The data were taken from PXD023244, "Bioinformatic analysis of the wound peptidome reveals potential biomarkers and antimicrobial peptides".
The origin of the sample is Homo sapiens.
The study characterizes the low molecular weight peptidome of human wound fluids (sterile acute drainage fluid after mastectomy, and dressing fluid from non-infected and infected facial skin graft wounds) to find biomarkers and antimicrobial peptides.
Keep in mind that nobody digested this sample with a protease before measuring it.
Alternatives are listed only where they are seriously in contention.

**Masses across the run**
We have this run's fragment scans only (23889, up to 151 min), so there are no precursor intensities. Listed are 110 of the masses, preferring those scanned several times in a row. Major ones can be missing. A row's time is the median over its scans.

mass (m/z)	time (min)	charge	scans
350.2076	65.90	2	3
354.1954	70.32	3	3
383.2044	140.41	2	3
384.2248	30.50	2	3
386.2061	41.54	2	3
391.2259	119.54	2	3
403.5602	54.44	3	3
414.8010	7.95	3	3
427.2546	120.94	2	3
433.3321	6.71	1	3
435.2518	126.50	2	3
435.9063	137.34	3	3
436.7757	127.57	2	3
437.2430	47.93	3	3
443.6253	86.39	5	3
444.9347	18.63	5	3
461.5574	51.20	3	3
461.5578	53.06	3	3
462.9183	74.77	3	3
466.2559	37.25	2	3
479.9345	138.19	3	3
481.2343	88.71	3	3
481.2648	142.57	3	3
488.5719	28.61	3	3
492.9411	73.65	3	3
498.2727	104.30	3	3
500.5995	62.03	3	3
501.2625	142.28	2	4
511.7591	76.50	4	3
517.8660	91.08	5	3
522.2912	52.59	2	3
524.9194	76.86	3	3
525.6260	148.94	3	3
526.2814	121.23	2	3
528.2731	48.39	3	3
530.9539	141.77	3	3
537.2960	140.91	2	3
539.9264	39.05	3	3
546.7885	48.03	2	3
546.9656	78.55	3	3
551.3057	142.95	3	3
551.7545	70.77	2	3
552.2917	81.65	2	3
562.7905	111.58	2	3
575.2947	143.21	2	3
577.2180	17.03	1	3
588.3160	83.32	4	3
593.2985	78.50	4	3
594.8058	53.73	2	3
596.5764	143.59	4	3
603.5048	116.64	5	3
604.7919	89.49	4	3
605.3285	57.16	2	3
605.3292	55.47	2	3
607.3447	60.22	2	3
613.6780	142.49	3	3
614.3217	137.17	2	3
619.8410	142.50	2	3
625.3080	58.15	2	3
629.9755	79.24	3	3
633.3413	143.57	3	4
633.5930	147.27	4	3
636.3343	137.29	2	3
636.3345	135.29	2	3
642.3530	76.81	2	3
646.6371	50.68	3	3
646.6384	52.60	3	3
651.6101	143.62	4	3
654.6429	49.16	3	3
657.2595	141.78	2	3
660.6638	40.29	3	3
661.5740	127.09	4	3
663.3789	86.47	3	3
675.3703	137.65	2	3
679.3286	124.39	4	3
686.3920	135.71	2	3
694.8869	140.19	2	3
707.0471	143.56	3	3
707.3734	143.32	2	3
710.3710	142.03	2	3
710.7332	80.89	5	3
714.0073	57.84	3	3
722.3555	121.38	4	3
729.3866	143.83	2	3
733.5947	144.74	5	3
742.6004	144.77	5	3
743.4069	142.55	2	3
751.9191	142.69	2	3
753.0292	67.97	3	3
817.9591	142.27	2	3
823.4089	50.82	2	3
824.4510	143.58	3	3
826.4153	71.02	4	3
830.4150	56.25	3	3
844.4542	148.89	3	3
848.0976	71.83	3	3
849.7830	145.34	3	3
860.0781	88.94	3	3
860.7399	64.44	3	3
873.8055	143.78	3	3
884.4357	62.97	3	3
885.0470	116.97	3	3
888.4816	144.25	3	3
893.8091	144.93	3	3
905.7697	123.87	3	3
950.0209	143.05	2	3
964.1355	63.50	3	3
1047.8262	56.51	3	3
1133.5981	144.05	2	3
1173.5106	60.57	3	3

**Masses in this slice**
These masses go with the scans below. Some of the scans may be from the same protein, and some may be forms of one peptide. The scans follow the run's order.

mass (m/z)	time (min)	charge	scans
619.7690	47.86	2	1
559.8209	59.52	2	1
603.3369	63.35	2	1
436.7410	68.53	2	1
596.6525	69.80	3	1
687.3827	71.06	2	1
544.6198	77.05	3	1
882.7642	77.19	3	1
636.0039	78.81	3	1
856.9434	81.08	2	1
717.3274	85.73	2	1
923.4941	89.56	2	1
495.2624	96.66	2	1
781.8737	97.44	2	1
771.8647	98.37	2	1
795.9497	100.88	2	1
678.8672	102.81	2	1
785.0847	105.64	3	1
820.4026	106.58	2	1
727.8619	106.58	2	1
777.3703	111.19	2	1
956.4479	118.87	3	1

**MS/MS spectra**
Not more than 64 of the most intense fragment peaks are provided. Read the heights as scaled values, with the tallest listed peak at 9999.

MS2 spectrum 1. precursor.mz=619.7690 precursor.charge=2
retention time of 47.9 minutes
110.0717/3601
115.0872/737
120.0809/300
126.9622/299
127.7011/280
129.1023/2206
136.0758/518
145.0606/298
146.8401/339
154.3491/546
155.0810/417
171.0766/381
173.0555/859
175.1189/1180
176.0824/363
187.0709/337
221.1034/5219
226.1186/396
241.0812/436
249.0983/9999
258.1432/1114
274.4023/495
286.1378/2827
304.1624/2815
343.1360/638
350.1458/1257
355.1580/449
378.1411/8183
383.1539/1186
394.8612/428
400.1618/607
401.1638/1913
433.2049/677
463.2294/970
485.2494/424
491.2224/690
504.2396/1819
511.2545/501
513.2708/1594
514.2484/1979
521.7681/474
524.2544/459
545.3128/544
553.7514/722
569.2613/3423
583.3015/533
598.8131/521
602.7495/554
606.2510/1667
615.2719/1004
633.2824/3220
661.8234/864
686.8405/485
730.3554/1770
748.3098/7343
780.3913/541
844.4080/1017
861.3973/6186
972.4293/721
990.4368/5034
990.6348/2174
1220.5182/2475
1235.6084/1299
Ion assignments: 175.1189 [y1], 304.1624 [y2], 433.2049 [y3], 504.2396 [y4], 633.2824 [y5], 748.3098 [y6], 861.3973 [y7], 990.4368 [y8], 249.0983 [b2], 378.1411 [b3], 491.2224 [b4], 606.2510 [b5], 615.2719 [y5-H2O], 972.4293 [y8-H2O], 221.1034 [a2], 350.1458 [a3], 463.2294 [a4], 110.0717 [imm. H]
Proposed sequence: [Gln->pyro-Glu]-QHELDEAEER
Probability: 0.99
From: Myosin-7 (MYH7, P12883) (or a close relative)

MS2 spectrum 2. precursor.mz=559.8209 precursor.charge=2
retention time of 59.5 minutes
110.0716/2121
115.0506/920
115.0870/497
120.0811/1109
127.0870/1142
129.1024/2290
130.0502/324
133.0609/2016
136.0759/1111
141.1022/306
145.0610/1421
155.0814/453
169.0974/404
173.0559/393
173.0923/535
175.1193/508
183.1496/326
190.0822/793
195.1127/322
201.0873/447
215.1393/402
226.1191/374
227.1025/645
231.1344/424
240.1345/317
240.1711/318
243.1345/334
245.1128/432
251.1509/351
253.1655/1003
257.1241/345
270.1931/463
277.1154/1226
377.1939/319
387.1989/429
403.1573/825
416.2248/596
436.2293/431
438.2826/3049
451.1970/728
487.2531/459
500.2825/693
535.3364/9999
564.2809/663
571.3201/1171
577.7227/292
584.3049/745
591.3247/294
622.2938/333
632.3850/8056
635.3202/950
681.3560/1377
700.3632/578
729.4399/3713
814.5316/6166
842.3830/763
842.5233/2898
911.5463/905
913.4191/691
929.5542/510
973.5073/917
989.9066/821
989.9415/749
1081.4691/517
Ion assignments: 133.0609 [y2], 190.0822 [y3], 277.1154 [y4], 487.2531 [y6], 584.3049 [y7], 681.3560 [y8], 270.1931 [b2], 438.2826 [b4], 535.3364 [b5], 632.3850 [b6], 729.4399 [b7], 842.5233 [b8], 929.5542 [b9], 115.0506 [y2-H2O], 253.1655 [b2-NH3], 911.5463 [b9-H2O], 814.5316 [a8], 141.1022 [internal PA-CO], 145.0610 [internal SG], 169.0974 [internal PA], 195.1127 [internal PP]
Proposed sequence: LRPAPPPISGGG
Probability: 0.99
From: Fibrinogen beta chain (FGB, P02675)

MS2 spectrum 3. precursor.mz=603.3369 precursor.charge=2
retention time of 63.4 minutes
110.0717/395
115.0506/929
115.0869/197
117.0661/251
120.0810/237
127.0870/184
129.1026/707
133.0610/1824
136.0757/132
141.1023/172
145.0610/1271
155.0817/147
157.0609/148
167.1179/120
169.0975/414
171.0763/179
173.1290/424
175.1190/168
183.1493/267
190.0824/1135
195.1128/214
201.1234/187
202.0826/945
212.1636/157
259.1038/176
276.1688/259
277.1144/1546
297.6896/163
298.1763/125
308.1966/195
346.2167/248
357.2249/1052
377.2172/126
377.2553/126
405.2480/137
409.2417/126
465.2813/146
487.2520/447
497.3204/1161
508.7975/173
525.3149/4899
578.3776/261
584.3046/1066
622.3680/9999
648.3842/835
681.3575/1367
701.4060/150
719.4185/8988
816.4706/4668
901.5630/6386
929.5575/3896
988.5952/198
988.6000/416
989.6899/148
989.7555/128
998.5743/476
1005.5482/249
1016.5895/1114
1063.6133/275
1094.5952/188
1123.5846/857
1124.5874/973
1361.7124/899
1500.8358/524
Relative to scan 2, this peptide measures about 87.03 Da heavier. The peaks in common include that scan's y2, y3, y4, y6, y7 and y8. Moved by the same mass: scan 2's b2 to 357.2249 (b3 here), b4 to 525.3149 (b5 here), b5 to 622.3680 (b6 here), b6 to 719.4185 (b7 here), b7 to 816.4706 (b8 here).
Ion assignments: 133.0610 [y2], 190.0824 [y3], 277.1144 [y4], 487.2520 [y6], 584.3046 [y7], 681.3575 [y8], 1005.5482 [y11], 201.1234 [b2], 357.2249 [b3], 525.3149 [b5], 622.3680 [b6], 719.4185 [b7], 816.4706 [b8], 929.5575 [b9], 465.2813 [b9++], 1016.5895 [b10], 508.7975 [b10++], 115.0506 [y2-H2O], 259.1038 [y4-H2O], 701.4060 [b7-H2O], 998.5743 [b10-H2O], 173.1290 [a2], 497.3204 [a5], 901.5630 [a9], 988.5952 [a10], 117.0661 [internal SG-CO], 141.1023 [internal PA-CO], 145.0610 [internal SG], 167.1179 [internal PP-CO], 169.0975 [internal PA], 195.1128 [internal PP], 202.0826 [internal SGG], 298.1763 [internal PIS], 308.1966 [internal PPI], 405.2480 [internal PPPI]
Proposed sequence: SLRPAPPPISGGG
Probability: 0.99
From: Fibrinogen beta chain (FGB, P02675)

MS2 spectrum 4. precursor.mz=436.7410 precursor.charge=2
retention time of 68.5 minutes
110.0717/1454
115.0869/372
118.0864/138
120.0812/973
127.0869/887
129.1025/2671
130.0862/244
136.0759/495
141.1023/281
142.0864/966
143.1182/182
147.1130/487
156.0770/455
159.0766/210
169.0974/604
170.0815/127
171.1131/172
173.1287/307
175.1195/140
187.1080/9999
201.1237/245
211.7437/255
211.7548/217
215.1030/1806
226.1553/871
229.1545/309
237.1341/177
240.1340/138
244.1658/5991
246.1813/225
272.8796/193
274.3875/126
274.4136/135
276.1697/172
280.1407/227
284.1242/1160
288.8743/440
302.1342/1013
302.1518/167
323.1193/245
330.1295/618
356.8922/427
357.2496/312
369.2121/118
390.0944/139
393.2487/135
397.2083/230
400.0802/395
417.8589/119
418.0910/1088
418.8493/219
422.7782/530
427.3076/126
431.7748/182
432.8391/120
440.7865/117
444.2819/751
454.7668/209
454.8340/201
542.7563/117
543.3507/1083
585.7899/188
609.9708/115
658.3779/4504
Ion assignments: 147.1130 [y1], 244.1658 [y2], 357.2496 [y3], 444.2819 [y4], 543.3507 [y5], 658.3779 [y6], 215.1030 [b2], 330.1295 [b3], 129.1025 [y1-H2O], 130.0862 [y1-NH3], 226.1553 [y2-H2O], 187.1080 [a2], 302.1342 [a3], 173.1287 [internal SL-CO], 201.1237 [internal SL]
Proposed sequence: DVDVSLPK
Probability: 0.95
From: Neuroblast differentiation-associated protein AHNAK (AHNAK, Q09666)

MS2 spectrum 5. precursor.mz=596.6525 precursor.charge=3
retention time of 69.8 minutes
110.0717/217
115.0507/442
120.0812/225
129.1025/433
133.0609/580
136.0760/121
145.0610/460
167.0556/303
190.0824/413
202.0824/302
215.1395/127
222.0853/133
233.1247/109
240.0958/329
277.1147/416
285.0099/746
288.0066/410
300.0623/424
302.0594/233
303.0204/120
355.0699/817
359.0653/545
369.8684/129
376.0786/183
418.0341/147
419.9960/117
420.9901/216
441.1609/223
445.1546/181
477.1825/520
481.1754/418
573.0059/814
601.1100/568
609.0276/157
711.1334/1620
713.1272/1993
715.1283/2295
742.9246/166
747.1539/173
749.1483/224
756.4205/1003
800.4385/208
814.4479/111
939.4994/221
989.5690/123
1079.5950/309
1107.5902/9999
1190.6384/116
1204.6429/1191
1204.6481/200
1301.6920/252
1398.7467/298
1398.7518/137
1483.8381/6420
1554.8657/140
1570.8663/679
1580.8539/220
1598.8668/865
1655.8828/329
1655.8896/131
Against scan 3, the neutral mass is about 582.28 Da heavier. Shared peaks include that scan's y2, y3 and y4. Shifted by that mass: scan 3's b3 to 939.4994 (b8 here), b5 to 1107.5902 (b10 here), b6 to 1204.6429 (b11 here), b7 to 1301.6920 (b12 here), b8 to 1398.7467 (b13 here).
Ion assignments: 133.0609 [y2], 190.0824 [y3], 277.1147 [y4], 939.4994 [b8], 1107.5902 [b10], 1204.6429 [b11], 1301.6920 [b12], 1398.7467 [b13], 756.4205 [b14++], 1598.8668 [b15], 1655.8896 [b16], 115.0507 [y2-H2O], 1580.8539 [b15-H2O], 1079.5950 [a10], 1570.8663 [a15], 202.0824 [internal SGG]
Proposed sequence: REEAPSLRPAPPPISGGG
Probability: 0.90
From: Fibrinogen beta chain (FGB, P02675)

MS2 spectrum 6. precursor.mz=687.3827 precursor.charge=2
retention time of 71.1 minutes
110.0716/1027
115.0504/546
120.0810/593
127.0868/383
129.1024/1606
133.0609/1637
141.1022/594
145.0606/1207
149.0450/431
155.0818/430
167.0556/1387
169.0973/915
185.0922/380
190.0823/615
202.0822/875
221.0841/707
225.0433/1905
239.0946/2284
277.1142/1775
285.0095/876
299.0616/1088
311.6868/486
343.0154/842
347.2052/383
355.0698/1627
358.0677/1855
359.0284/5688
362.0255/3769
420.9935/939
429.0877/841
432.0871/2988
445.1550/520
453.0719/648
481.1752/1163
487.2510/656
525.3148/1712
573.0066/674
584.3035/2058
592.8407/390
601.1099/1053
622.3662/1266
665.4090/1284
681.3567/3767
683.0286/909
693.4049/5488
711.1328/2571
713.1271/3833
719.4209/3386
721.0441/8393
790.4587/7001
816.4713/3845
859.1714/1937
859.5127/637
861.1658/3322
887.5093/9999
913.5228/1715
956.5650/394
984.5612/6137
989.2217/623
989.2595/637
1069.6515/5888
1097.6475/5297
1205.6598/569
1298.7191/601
Relative to scan 3, the neutral mass is about 168.09 Da heavier. Recurring here: scan 3's y2, y3, y4, y6, y7 and y8. Shifted by that mass: that scan's b3 to 525.3148 (b5 here), b5 to 693.4049 (b7 here), b6 to 790.4587 (b8 here), b7 to 887.5093 (b9 here), b8 to 984.5612 (b10 here).
Ion assignments: 133.0609 [y2], 190.0823 [y3], 277.1142 [y4], 487.2510 [y6], 584.3035 [y7], 681.3567 [y8], 1205.6598 [y13], 169.0973 [b2], 525.3148 [b5], 622.3662 [b6], 693.4049 [b7], 347.2052 [b7++], 790.4587 [b8], 887.5093 [b9], 984.5612 [b10], 1097.6475 [b11], 592.8407 [b12++], 1298.7191 [b14], 115.0504 [y2-H2O], 141.1022 [a2], 665.4090 [a7], 859.5127 [a9], 956.5650 [a10], 1069.6515 [a11], 202.0822 [internal SGG]
Proposed sequence: APSLRPAPPPISGGG
Probability: 0.99
From: Fibrinogen beta chain (FGB, P02675)

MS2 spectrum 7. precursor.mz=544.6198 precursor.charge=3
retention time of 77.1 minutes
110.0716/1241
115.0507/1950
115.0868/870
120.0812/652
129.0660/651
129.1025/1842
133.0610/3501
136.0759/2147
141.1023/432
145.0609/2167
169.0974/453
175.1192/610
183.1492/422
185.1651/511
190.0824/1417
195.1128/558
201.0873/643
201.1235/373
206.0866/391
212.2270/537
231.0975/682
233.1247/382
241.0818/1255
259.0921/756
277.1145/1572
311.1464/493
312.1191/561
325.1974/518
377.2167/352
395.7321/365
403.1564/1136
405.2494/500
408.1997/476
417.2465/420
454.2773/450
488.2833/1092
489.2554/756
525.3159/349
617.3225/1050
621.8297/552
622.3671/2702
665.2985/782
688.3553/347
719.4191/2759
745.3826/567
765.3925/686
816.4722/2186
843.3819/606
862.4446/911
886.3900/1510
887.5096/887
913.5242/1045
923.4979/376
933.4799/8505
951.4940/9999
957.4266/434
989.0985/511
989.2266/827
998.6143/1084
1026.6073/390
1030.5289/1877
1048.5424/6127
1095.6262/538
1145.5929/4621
Against scan 5, this peptide measures about 156.10 Da lighter. The peaks in common include that scan's y2, y3 and y4. Shifted by that mass: that scan's b10 to 951.4940 (b9 here), b11 to 1048.5424 (b10 here), b12 to 1145.5929 (b11 here).
Ion assignments: 133.0610 [y2], 190.0824 [y3], 277.1145 [y4], 259.0921 [b2], 951.4940 [b9], 1048.5424 [b10], 1145.5929 [b11], 621.8297 [b12++], 115.0507 [y2-H2O], 241.0818 [b2-H2O], 312.1191 [b3-H2O], 765.3925 [b7-H2O], 862.4446 [b8-H2O], 933.4799 [b9-H2O], 1030.5289 [b10-H2O], 231.0975 [a2], 923.4979 [a9], 141.1023 [internal AP-CO], 145.0609 [internal SG], 169.0974 [internal AP], 195.1128 [internal PP], 201.0873 [internal EA], 201.1235 [internal SL], 325.1974 [internal RPA], 405.2494 [internal PPPI], 454.2773 [internal PSLR], 622.3671 [internal PSLRPA]
Proposed sequence: EEAPSLRPAPPPISGGG
Probability: 0.99
From: Fibrinogen beta chain (FGB, P02675)

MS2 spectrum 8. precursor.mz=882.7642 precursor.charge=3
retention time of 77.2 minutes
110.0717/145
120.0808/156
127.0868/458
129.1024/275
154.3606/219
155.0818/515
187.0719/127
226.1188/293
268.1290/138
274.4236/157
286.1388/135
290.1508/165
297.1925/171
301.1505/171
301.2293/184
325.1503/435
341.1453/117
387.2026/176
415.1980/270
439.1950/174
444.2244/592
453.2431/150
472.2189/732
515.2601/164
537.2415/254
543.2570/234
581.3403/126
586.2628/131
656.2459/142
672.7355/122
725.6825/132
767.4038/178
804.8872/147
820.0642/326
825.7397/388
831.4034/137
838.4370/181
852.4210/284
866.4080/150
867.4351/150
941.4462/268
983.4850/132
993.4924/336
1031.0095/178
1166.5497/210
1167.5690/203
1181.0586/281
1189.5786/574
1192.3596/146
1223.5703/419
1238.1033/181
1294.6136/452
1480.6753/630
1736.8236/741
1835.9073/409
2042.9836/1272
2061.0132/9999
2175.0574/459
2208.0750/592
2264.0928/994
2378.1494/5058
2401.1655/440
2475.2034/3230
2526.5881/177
Ion assignments: 439.1950 [y4], 2175.0574 [y18], 1181.0586 [y19++], 286.1388 [b3], 472.2189 [b4], 586.2628 [b5], 2061.0132 [b17], 1031.0095 [b17++], 2208.0750 [b18], 2378.1494 [b20], 1189.5786 [b20++], 838.4370 [y7-NH3], 831.4034 [y13-NH3++], 2401.1655 [y20-NH3], 268.1290 [b3-H2O], 2042.9836 [b17-H2O], 444.2244 [a4], 187.0719 [internal EG], 120.0808 [imm. F]
Proposed sequence: DIGWNPVEGERYLDFLRFAVFC
Probability: 0.90
From: Ryanodine receptor 2 (RYR2, Q92736)

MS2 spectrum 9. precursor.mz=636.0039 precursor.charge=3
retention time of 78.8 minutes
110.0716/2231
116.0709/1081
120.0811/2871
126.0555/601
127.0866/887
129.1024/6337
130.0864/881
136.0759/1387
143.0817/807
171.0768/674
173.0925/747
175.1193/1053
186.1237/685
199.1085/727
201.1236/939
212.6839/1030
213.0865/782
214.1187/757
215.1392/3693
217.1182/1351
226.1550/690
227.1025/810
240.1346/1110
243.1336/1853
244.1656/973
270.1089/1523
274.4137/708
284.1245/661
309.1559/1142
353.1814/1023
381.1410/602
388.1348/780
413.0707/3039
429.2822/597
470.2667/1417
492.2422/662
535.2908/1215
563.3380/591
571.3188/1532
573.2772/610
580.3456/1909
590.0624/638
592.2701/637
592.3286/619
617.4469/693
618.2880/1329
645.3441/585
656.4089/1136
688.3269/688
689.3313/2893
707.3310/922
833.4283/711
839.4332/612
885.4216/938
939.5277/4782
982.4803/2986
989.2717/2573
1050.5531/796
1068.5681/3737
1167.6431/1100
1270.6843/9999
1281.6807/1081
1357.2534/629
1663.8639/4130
Ion assignments: 244.1656 [y2], 429.2822 [y4], 656.4089 [y7], 939.5277 [y10], 470.2667 [y10++], 1068.5681 [y11], 1167.6431 [y12], 1281.6807 [y13], 1663.8639 [y17], 243.1336 [b2], 129.1024 [y1-H2O], 130.0864 [y1-NH3], 226.1550 [y2-H2O], 1050.5531 [y11-H2O], 215.1392 [a2], 270.1089 [internal GPD], 284.1245 [internal EGP]
Proposed sequence: IEGPDLNVEGPEGGLKGPK
Probability: 0.90
From: Neuroblast differentiation-associated protein AHNAK (AHNAK, Q09666)

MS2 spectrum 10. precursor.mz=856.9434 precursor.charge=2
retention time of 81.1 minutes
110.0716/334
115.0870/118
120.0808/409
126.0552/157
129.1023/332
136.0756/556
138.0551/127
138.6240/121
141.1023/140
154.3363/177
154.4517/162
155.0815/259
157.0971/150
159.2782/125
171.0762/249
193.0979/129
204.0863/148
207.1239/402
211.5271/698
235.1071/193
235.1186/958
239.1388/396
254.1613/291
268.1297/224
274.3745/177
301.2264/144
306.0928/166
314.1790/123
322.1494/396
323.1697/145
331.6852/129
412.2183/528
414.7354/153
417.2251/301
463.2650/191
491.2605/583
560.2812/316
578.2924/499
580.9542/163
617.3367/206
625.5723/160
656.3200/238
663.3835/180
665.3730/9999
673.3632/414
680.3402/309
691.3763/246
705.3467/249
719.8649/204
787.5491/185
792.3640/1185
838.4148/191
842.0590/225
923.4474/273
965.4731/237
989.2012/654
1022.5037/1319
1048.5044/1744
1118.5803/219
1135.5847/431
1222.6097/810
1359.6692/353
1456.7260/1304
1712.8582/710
Ion assignments: 412.2183 [y4], 665.3730 [y6], 965.4731 [y10], 1022.5037 [y11], 1135.5847 [y12], 1222.6097 [y13], 1359.6692 [y14], 680.3402 [y14++], 1456.7260 [y15], 491.2605 [b4], 578.2924 [b5], 691.3763 [b6], 1048.5044 [b11], 719.8649 [y15-H2O++], 239.1388 [b2-H2O], 560.2812 [b5-H2O], 673.3632 [b6-H2O], 463.2650 [a4], 663.3835 [a6], 1712.8582 [precursor], 207.1239 [internal PH-CO], 235.1186 [internal PH], 254.1613 [internal PR], 322.1494 [internal PHS], 323.1697 [internal PPQ], 110.0716 [imm. H]
Proposed sequence: [Acetyl]-TLPHSLGGAGDPRPPQA
Probability: 0.99
From: Myomesin-3 (MYOM3, Q5VTT5)

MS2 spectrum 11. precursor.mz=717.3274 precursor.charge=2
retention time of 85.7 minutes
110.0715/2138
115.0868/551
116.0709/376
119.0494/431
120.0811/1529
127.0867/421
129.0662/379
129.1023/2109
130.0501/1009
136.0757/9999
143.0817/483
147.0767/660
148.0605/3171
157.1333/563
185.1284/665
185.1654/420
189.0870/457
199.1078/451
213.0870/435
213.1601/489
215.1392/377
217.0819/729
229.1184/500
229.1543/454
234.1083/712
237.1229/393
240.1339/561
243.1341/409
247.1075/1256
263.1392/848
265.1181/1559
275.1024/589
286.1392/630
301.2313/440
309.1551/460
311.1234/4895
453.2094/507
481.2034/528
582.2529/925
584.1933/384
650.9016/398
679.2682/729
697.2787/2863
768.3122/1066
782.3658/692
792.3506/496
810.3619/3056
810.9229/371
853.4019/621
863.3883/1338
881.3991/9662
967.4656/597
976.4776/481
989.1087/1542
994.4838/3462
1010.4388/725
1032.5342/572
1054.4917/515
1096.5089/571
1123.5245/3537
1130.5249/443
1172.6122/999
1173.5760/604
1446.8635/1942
Ion assignments: 148.0605 [y1], 311.1234 [y2], 229.1184 [b2], 481.2034 [b4], 582.2529 [b5], 697.2787 [b6], 810.3619 [b7], 881.3991 [b8], 994.4838 [b9], 1123.5245 [b10], 130.0501 [y1-H2O], 679.2682 [b6-H2O], 792.3506 [b7-H2O], 863.3883 [b8-H2O], 976.4776 [b9-H2O], 453.2094 [a4], 782.3658 [a7], 853.4019 [a8], 157.1333 [internal LA-CO], 185.1284 [internal LA], 189.0870 [internal TD-CO], 215.1392 [internal IE-CO], 217.0819 [internal TD], 243.1341 [internal IE], 110.0715 [imm. H], 136.0757 [imm. Y]
Proposed sequence: IDDHTDLAIEYE
Probability: 0.99
From: Thioredoxin, mitochondrial (TXN2, Q99757)

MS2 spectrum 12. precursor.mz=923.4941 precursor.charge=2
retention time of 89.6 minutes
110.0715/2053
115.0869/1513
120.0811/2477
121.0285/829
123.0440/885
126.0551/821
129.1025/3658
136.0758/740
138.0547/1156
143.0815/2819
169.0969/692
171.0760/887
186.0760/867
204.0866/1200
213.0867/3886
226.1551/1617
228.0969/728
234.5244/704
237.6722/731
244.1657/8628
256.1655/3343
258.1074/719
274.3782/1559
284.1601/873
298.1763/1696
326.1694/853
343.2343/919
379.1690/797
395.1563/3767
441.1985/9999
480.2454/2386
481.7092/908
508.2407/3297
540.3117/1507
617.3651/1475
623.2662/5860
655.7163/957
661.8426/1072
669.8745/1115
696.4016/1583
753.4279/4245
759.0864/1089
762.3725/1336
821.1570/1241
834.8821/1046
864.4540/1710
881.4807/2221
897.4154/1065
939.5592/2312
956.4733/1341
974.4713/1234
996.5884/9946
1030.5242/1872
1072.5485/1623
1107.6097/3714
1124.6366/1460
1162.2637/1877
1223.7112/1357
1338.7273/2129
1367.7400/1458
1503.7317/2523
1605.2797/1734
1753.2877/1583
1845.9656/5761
Ion assignments: 244.1657 [y2], 343.2343 [y3], 939.5592 [y9], 996.5884 [y10], 1124.6366 [y11], 1223.7112 [y12], 1338.7273 [y13], 669.8745 [y13++], 395.1563 [b4], 508.2407 [b5], 623.2662 [b6], 1503.7317 [b15], 129.1025 [y1-H2O], 226.1551 [y2-H2O], 1107.6097 [y11-NH3], 480.2454 [a5], 1845.9656 [precursor], 326.1694 [internal PDI], 441.1985 [internal PDID]
Proposed sequence: [Gln->pyro-Glu]-QAPDIDVQGPGSKLNVPK
Probability: 0.90
From: Neuroblast differentiation-associated protein AHNAK (AHNAK, Q09666)

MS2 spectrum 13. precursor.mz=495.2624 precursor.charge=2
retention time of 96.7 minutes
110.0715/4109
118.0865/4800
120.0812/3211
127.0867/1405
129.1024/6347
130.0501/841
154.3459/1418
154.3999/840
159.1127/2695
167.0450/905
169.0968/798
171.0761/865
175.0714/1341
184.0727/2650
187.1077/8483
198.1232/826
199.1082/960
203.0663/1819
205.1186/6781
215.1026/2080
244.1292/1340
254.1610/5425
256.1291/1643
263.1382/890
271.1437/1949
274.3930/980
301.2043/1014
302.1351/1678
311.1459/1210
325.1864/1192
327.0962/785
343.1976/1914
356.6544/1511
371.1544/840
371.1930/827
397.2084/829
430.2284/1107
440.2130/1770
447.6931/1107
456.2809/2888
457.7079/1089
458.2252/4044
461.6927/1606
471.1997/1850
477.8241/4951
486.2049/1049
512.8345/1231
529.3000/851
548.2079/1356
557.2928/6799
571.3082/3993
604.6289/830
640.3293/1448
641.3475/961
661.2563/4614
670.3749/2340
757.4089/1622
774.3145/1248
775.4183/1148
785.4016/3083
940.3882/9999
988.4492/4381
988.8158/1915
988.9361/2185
Ion assignments: 118.0865 [y1], 205.1186 [y2], 775.4183 [y7], 215.1026 [b2], 343.1976 [b3], 458.2252 [b4], 557.2928 [b5], 670.3749 [b6], 785.4016 [b7], 302.1351 [y3-H2O], 757.4089 [y7-H2O], 325.1864 [b3-H2O], 440.2130 [b4-H2O], 187.1077 [a2], 430.2284 [a4], 529.3000 [a5], 456.2809 [internal KDVL]
Proposed sequence: DVKDVLDSV
Probability: 0.99
From: Dermcidin (DCD, P81605)

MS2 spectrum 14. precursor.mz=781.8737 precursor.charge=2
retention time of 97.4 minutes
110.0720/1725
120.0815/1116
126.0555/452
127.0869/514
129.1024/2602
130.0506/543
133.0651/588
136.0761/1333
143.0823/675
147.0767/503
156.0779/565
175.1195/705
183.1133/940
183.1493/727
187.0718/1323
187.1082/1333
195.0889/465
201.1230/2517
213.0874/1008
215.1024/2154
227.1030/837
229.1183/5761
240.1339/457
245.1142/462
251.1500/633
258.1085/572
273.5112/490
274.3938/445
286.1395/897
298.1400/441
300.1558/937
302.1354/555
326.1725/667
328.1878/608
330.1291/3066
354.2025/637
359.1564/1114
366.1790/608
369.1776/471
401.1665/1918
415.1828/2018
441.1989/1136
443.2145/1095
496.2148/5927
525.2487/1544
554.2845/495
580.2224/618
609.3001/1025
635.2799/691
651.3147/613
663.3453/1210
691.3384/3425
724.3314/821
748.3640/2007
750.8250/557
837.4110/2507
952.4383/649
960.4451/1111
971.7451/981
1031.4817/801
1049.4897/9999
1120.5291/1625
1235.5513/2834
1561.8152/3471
Ion assignments: 302.1354 [y3], 359.1564 [y4], 496.2148 [y5], 609.3001 [y6], 724.3314 [y7], 837.4110 [y8], 952.4383 [y9], 1049.4897 [y10], 525.2487 [y10++], 1120.5291 [y11], 1235.5513 [y12], 229.1183 [b2], 328.1878 [b3], 443.2145 [b4], 187.0718 [y2-H2O], 1031.4817 [y10-H2O], 201.1230 [a2], 187.1082 [internal DV-CO], 195.0889 [internal HG], 213.0874 [internal PD], 215.1024 [internal DV], 251.1500 [internal IH], 286.1395 [internal VDA], 326.1725 [internal PDI], 330.1291 [internal DVD], 366.1790 [internal DIH], 401.1665 [internal DVDA], 441.1989 [internal PDID], 554.2845 [internal PDIDI], 691.3384 [internal PDIDIH], 110.0720 [imm. H]
Proposed sequence: IDVDAPDIDIHGPDA
Probability: 0.99
From: Neuroblast differentiation-associated protein AHNAK (AHNAK, Q09666)

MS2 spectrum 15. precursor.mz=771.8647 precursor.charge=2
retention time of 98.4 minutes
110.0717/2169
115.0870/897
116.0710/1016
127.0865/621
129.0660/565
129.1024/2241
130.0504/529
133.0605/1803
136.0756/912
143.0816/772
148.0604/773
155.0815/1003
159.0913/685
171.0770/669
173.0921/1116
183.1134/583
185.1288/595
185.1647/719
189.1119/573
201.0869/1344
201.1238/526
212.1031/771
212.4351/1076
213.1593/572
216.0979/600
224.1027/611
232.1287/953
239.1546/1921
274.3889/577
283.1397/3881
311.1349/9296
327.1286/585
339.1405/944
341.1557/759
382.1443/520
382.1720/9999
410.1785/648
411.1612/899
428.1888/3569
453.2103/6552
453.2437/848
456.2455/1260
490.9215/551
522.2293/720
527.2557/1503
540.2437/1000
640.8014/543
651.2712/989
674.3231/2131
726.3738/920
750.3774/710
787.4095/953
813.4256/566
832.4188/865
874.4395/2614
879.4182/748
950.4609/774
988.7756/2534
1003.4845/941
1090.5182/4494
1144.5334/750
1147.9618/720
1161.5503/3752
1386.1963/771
Ion assignments: 341.1557 [y3], 428.1888 [y4], 527.2557 [y5], 674.3231 [y6], 787.4095 [y7], 874.4395 [y8], 1003.4845 [y9], 1090.5182 [y10], 1161.5503 [y11], 311.1349 [b4], 382.1720 [b5], 453.2103 [b6], 540.2437 [b7], 410.1785 [y4-H2O], 411.1612 [y4-NH3], 1144.5334 [y11-NH3], 522.2293 [b7-H2O], 651.2712 [b8-H2O], 155.0815 [a2], 212.1031 [a3], 283.1397 [a4], 115.0870 [internal AA-CO], 129.0660 [internal AG], 143.0816 [internal AA], 183.1134 [internal SL-H2O], 201.1238 [internal SL], 339.1405 [internal SNH], 110.0717 [imm. H]
Proposed sequence: [Gln->pyro-Glu]-QAGAAASESLFVSNHA
Probability: 0.99
From: Fructose-bisphosphate aldolase A (ALDOA, P04075)

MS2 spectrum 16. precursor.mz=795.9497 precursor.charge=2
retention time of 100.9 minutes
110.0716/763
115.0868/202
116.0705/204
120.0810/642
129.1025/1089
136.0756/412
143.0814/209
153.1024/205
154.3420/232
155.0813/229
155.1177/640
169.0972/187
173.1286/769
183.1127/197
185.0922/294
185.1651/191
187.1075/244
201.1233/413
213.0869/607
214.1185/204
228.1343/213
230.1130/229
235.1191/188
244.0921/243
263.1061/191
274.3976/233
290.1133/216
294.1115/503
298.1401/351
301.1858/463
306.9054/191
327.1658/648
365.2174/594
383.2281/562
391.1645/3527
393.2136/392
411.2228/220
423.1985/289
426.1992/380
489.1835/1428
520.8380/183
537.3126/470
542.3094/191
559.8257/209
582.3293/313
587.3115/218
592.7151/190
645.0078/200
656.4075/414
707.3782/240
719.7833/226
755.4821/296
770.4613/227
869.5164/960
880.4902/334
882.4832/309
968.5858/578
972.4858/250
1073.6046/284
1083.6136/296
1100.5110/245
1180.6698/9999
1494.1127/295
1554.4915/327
Ion assignments: 301.1858 [y3], 656.4075 [y6], 755.4821 [y7], 869.5164 [y8], 968.5858 [y9], 1083.6136 [y10], 542.3094 [y10++], 1180.6698 [y11], 298.1401 [b3], 411.2228 [b4], 129.1025 [y1-H2O], 582.3293 [y11-NH3++], 393.2136 [b4-H2O], 183.1127 [a2], 383.2281 [a4], 155.0813 [internal GP], 169.0972 [internal VS-H2O], 173.1286 [internal SI-CO], 185.0922 [internal PD-CO], 187.1075 [internal VS], 201.1233 [internal SI], 213.0869 [internal PD], 214.1185 [internal VN], 228.1343 [internal NL], 426.1992 [internal PDVN]
Proposed sequence: [Gln->pyro-Glu]-QVSIPDVNVNLKGPK
Probability: 0.99
From: Neuroblast differentiation-associated protein AHNAK (AHNAK, Q09666)

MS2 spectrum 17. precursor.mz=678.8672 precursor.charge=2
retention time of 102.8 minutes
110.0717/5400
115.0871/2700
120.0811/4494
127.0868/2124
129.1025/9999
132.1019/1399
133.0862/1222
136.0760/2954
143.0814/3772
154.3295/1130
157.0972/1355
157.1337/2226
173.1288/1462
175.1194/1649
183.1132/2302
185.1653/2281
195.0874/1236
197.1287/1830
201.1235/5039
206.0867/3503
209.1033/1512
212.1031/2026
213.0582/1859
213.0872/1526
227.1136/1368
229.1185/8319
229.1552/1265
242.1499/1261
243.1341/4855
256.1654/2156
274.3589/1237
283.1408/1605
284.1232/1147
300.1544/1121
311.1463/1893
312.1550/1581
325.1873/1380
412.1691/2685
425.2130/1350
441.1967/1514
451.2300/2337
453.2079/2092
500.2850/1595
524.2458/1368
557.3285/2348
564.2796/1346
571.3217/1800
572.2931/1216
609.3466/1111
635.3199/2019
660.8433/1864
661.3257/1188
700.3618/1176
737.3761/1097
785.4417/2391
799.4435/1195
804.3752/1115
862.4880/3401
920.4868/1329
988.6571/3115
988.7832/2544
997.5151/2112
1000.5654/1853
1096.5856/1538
Ion assignments: 132.1019 [y1], 572.2931 [y5], 229.1185 [b2], 785.4417 [b7], 997.5151 [b9], 1096.5856 [b10], 243.1341 [y2-H2O], 201.1235 [a2]
Proposed sequence: VESEIKVPDVEL
Probability: 0.99
From: Neuroblast differentiation-associated protein AHNAK (AHNAK, Q09666)

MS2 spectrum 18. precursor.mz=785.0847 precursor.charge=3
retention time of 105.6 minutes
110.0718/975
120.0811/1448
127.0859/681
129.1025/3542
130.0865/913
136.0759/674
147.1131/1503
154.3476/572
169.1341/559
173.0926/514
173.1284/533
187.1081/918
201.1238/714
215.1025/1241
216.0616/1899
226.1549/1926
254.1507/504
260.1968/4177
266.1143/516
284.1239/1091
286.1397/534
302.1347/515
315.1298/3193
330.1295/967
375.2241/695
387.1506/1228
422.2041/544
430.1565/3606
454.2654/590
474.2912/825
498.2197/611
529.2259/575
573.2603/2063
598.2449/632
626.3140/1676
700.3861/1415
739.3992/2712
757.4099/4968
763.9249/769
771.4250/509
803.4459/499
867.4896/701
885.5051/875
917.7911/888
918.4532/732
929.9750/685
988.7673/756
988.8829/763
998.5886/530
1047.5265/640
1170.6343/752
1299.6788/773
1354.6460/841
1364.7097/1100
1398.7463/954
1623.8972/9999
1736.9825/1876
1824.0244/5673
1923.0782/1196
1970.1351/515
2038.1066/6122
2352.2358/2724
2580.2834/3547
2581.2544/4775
Ion assignments: 147.1131 [y1], 474.2912 [y4], 700.3861 [y6], 757.4099 [y7], 885.5051 [y8], 998.5886 [y9], 1170.6343 [y11], 1299.6788 [y12], 1398.7463 [y13], 763.9249 [y14++], 1623.8972 [y15], 1736.9825 [y16], 1824.0244 [y17], 1923.0782 [y18], 2038.1066 [y19], 129.1025 [y1-H2O], 130.0865 [y1-NH3], 739.3992 [y7-H2O], 867.4896 [y8-H2O], 803.4459 [y15-H2O++], 173.1284 [internal SL-CO], 187.1081 [internal VS], 201.1238 [internal SL], 215.1025 [internal DV], 226.1549 [internal PK], 266.1143 [internal GPE-H2O], 284.1239 [internal GPE], 286.1397 [internal VEG], 302.1347 [internal DVS], 330.1295 [internal DVD], 454.2654 [internal PKVE], 626.3140 [internal PKVEGD]
Proposed sequence: TDVDVSLPKVEGDLKGPEIDVK
Probability: 0.90
From: Neuroblast differentiation-associated protein AHNAK (AHNAK, Q09666)

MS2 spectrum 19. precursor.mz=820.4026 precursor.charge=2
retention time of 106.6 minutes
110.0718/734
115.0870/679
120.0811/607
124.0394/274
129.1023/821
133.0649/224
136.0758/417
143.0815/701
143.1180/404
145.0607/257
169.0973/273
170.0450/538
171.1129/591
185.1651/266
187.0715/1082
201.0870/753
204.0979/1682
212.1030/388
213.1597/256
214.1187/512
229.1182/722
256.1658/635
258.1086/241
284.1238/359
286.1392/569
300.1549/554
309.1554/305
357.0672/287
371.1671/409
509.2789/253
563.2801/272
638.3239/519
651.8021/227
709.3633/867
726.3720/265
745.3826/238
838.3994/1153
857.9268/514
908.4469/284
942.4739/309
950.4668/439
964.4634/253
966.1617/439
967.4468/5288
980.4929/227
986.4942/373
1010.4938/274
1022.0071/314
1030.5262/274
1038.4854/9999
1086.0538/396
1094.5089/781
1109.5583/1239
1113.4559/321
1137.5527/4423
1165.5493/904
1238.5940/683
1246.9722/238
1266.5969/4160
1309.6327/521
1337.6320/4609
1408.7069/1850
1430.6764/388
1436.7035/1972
Ion assignments: 204.0979 [y2], 509.2789 [b4], 638.3239 [b5], 709.3633 [b6], 838.3994 [b7], 967.4468 [b8], 1038.4854 [b9], 1137.5527 [b10], 1266.5969 [b11], 1337.6320 [b12], 1436.7035 [b13], 187.0715 [y2-NH3], 286.1392 [y3-NH3], 1010.4938 [a9], 1109.5583 [a10], 1238.5940 [a11], 1309.6327 [a12], 1408.7069 [a13], 143.1180 [internal AV-CO], 171.1129 [internal AV], 201.0870 [internal EA], 214.1187 [internal VN], 229.1182 [internal VE], 258.1086 [internal QE], 300.1549 [internal EAV]
Proposed sequence: [Gln->pyro-Glu]-QRLQEAEEAVEAVNA
Probability: 0.99
From: Myosin-7 (MYH7, P12883)

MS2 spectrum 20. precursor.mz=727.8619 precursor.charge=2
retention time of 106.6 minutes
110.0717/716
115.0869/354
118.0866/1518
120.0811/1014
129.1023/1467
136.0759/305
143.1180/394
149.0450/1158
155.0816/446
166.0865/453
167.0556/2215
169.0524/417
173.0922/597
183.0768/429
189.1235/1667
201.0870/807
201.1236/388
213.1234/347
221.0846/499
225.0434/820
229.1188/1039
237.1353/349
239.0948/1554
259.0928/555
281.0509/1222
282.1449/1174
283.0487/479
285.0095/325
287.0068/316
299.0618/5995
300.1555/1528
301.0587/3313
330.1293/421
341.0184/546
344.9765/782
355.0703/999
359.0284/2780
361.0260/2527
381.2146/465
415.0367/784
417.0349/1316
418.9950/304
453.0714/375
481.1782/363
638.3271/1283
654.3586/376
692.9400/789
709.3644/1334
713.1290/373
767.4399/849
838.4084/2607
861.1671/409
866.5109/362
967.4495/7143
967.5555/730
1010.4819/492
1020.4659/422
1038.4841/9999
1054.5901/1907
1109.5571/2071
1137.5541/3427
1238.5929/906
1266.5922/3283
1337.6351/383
Relative to scan 19, this peptide measures about 185.08 Da lighter. Recurring here: scan 19's b5, b6, b7, b8, b9, b10, b11 and b12.
Ion assignments: 118.0866 [y1], 189.1235 [y2], 638.3271 [b5], 709.3644 [b6], 838.4084 [b7], 967.4495 [b8], 1038.4841 [b9], 1137.5541 [b10], 1266.5922 [b11], 1337.6351 [b12], 300.1555 [y3-H2O], 1109.5571 [a10], 173.0922 [internal EA-CO], 183.0768 [internal EA-H2O], 201.0870 [internal EA], 201.1236 [internal VE-CO], 229.1188 [internal VE], 259.0928 [internal EE], 330.1293 [internal EAE]
Proposed sequence: [Gln->pyro-Glu]-QRLQEAEEAVEAV
Probability: 0.99
From: Myosin-7 (MYH7, P12883)

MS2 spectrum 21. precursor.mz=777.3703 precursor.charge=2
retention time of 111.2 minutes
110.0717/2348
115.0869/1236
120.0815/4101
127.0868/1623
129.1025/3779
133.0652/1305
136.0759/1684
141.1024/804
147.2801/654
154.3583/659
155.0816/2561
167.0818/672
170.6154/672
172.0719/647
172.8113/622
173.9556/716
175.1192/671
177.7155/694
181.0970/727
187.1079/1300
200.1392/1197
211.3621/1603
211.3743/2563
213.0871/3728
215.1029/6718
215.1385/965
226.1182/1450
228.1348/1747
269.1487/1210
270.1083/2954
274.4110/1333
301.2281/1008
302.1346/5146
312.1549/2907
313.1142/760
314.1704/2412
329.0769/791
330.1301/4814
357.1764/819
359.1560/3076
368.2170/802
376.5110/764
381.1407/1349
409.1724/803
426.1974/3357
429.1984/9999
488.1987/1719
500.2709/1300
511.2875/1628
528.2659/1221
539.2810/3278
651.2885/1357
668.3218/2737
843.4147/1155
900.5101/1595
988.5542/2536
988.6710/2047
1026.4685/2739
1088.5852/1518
Ion assignments: 302.1346 [y3], 359.1560 [y4], 488.1987 [y5], 1026.4685 [y10], 215.1029 [b2], 314.1704 [b3], 429.1984 [b4], 528.2659 [b5], 187.1079 [a2], 500.2709 [a5], 270.1083 [internal GPD], 312.1549 [internal DVP], 330.1301 [internal DVD], 357.1764 [internal NIE], 426.1974 [internal PDVN], 539.2810 [internal PDVNI], 668.3218 [internal PDVNIE]
Proposed sequence: VDVDVPDVNIEGPDA
Probability: 0.99
From: Neuroblast differentiation-associated protein AHNAK (AHNAK, Q09666)

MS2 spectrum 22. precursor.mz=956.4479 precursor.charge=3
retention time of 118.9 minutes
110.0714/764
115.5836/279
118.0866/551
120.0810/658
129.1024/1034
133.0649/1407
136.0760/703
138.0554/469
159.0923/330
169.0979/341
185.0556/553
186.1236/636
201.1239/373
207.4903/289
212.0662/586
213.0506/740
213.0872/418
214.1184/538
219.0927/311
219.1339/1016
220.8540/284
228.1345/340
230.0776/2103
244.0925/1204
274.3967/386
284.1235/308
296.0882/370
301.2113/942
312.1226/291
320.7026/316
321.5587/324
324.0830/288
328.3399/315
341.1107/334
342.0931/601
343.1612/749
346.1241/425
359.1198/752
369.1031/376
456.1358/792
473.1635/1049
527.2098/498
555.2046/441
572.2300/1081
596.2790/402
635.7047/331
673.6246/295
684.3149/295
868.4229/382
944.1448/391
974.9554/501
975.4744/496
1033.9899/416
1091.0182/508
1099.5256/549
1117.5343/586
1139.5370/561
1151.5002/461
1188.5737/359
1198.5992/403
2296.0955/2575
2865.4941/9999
Ion assignments: 118.0866 [y1], 219.1339 [y2], 2296.0955 [y19], 230.0776 [b2], 359.1198 [b3], 473.1635 [b4], 572.2300 [b5], 201.1239 [y2-H2O], 1139.5370 [y19-H2O++], 212.0662 [b2-H2O], 213.0506 [b2-NH3], 341.1107 [b3-H2O], 342.0931 [b3-NH3], 456.1358 [b4-NH3], 555.2046 [b5-NH3], 343.1612 [internal ENV], 346.1241 [internal DET], 110.0714 [imm. H], 136.0760 [imm. Y]
Proposed sequence: DNENVVNEYSSELEKHQLYIDETV
Probability: 0.90
From: Fibrinogen beta chain (FGB, P02675)

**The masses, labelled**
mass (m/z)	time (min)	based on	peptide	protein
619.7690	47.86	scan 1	[Gln->pyro-Glu]-QHELDEAEER	MYH7 (or a close relative)
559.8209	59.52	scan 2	LRPAPPPISGGG	FGB
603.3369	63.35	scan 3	SLRPAPPPISGGG	FGB
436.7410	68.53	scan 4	DVDVSLPK	AHNAK
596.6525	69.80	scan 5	REEAPSLRPAPPPISGGG	FGB
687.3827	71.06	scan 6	APSLRPAPPPISGGG	FGB
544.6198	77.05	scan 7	EEAPSLRPAPPPISGGG	FGB
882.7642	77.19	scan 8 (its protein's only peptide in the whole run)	DIGWNPVEGERYLDFLRFAVFC	RYR2 (rests on one peptide)
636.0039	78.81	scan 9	IEGPDLNVEGPEGGLKGPK	AHNAK
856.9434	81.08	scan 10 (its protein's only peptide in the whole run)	[Acetyl]-TLPHSLGGAGDPRPPQA	MYOM3 (rests on one peptide)
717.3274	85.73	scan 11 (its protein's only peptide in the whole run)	IDDHTDLAIEYE	TXN2 (rests on one peptide)
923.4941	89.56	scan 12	[Gln->pyro-Glu]-QAPDIDVQGPGSKLNVPK	AHNAK
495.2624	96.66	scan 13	DVKDVLDSV	DCD
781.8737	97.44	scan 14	IDVDAPDIDIHGPDA	AHNAK
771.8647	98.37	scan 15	[Gln->pyro-Glu]-QAGAAASESLFVSNHA	ALDOA
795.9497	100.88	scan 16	[Gln->pyro-Glu]-QVSIPDVNVNLKGPK	AHNAK
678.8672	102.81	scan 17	VESEIKVPDVEL	AHNAK
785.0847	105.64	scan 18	TDVDVSLPKVEGDLKGPEIDVK	AHNAK
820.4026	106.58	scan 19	[Gln->pyro-Glu]-QRLQEAEEAVEAVNA	MYH7
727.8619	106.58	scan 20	[Gln->pyro-Glu]-QRLQEAEEAVEAV	MYH7
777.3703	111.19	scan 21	VDVDVPDVNIEGPDA	AHNAK
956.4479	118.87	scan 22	DNENVVNEYSSELEKHQLYIDETV	FGB

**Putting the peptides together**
- Scans 1, 19 and 20: 3 peptides of Myosin-7 (MYH7, P12883). These scans cover residues 1395-1409 and 1900-1909 of its 1935 residues. 1 of the peptides could also come from a close relative.
- Scans 2, 3, 5, 6, 7 and 22: 6 peptides of Fibrinogen beta chain (FGB, P02675). These scans cover residues 53-70 and 164-187 of its 491 residues.
- Scans 4, 9, 12, 14, 16, 17, 18 and 21: 8 peptides of Neuroblast differentiation-associated protein AHNAK (AHNAK, Q09666). These scans cover residues 416-433, 843-854, 1595-1616, 3186-3200, 3260-3274, 3512-3530 and 5193-5207 of its 5890 residues.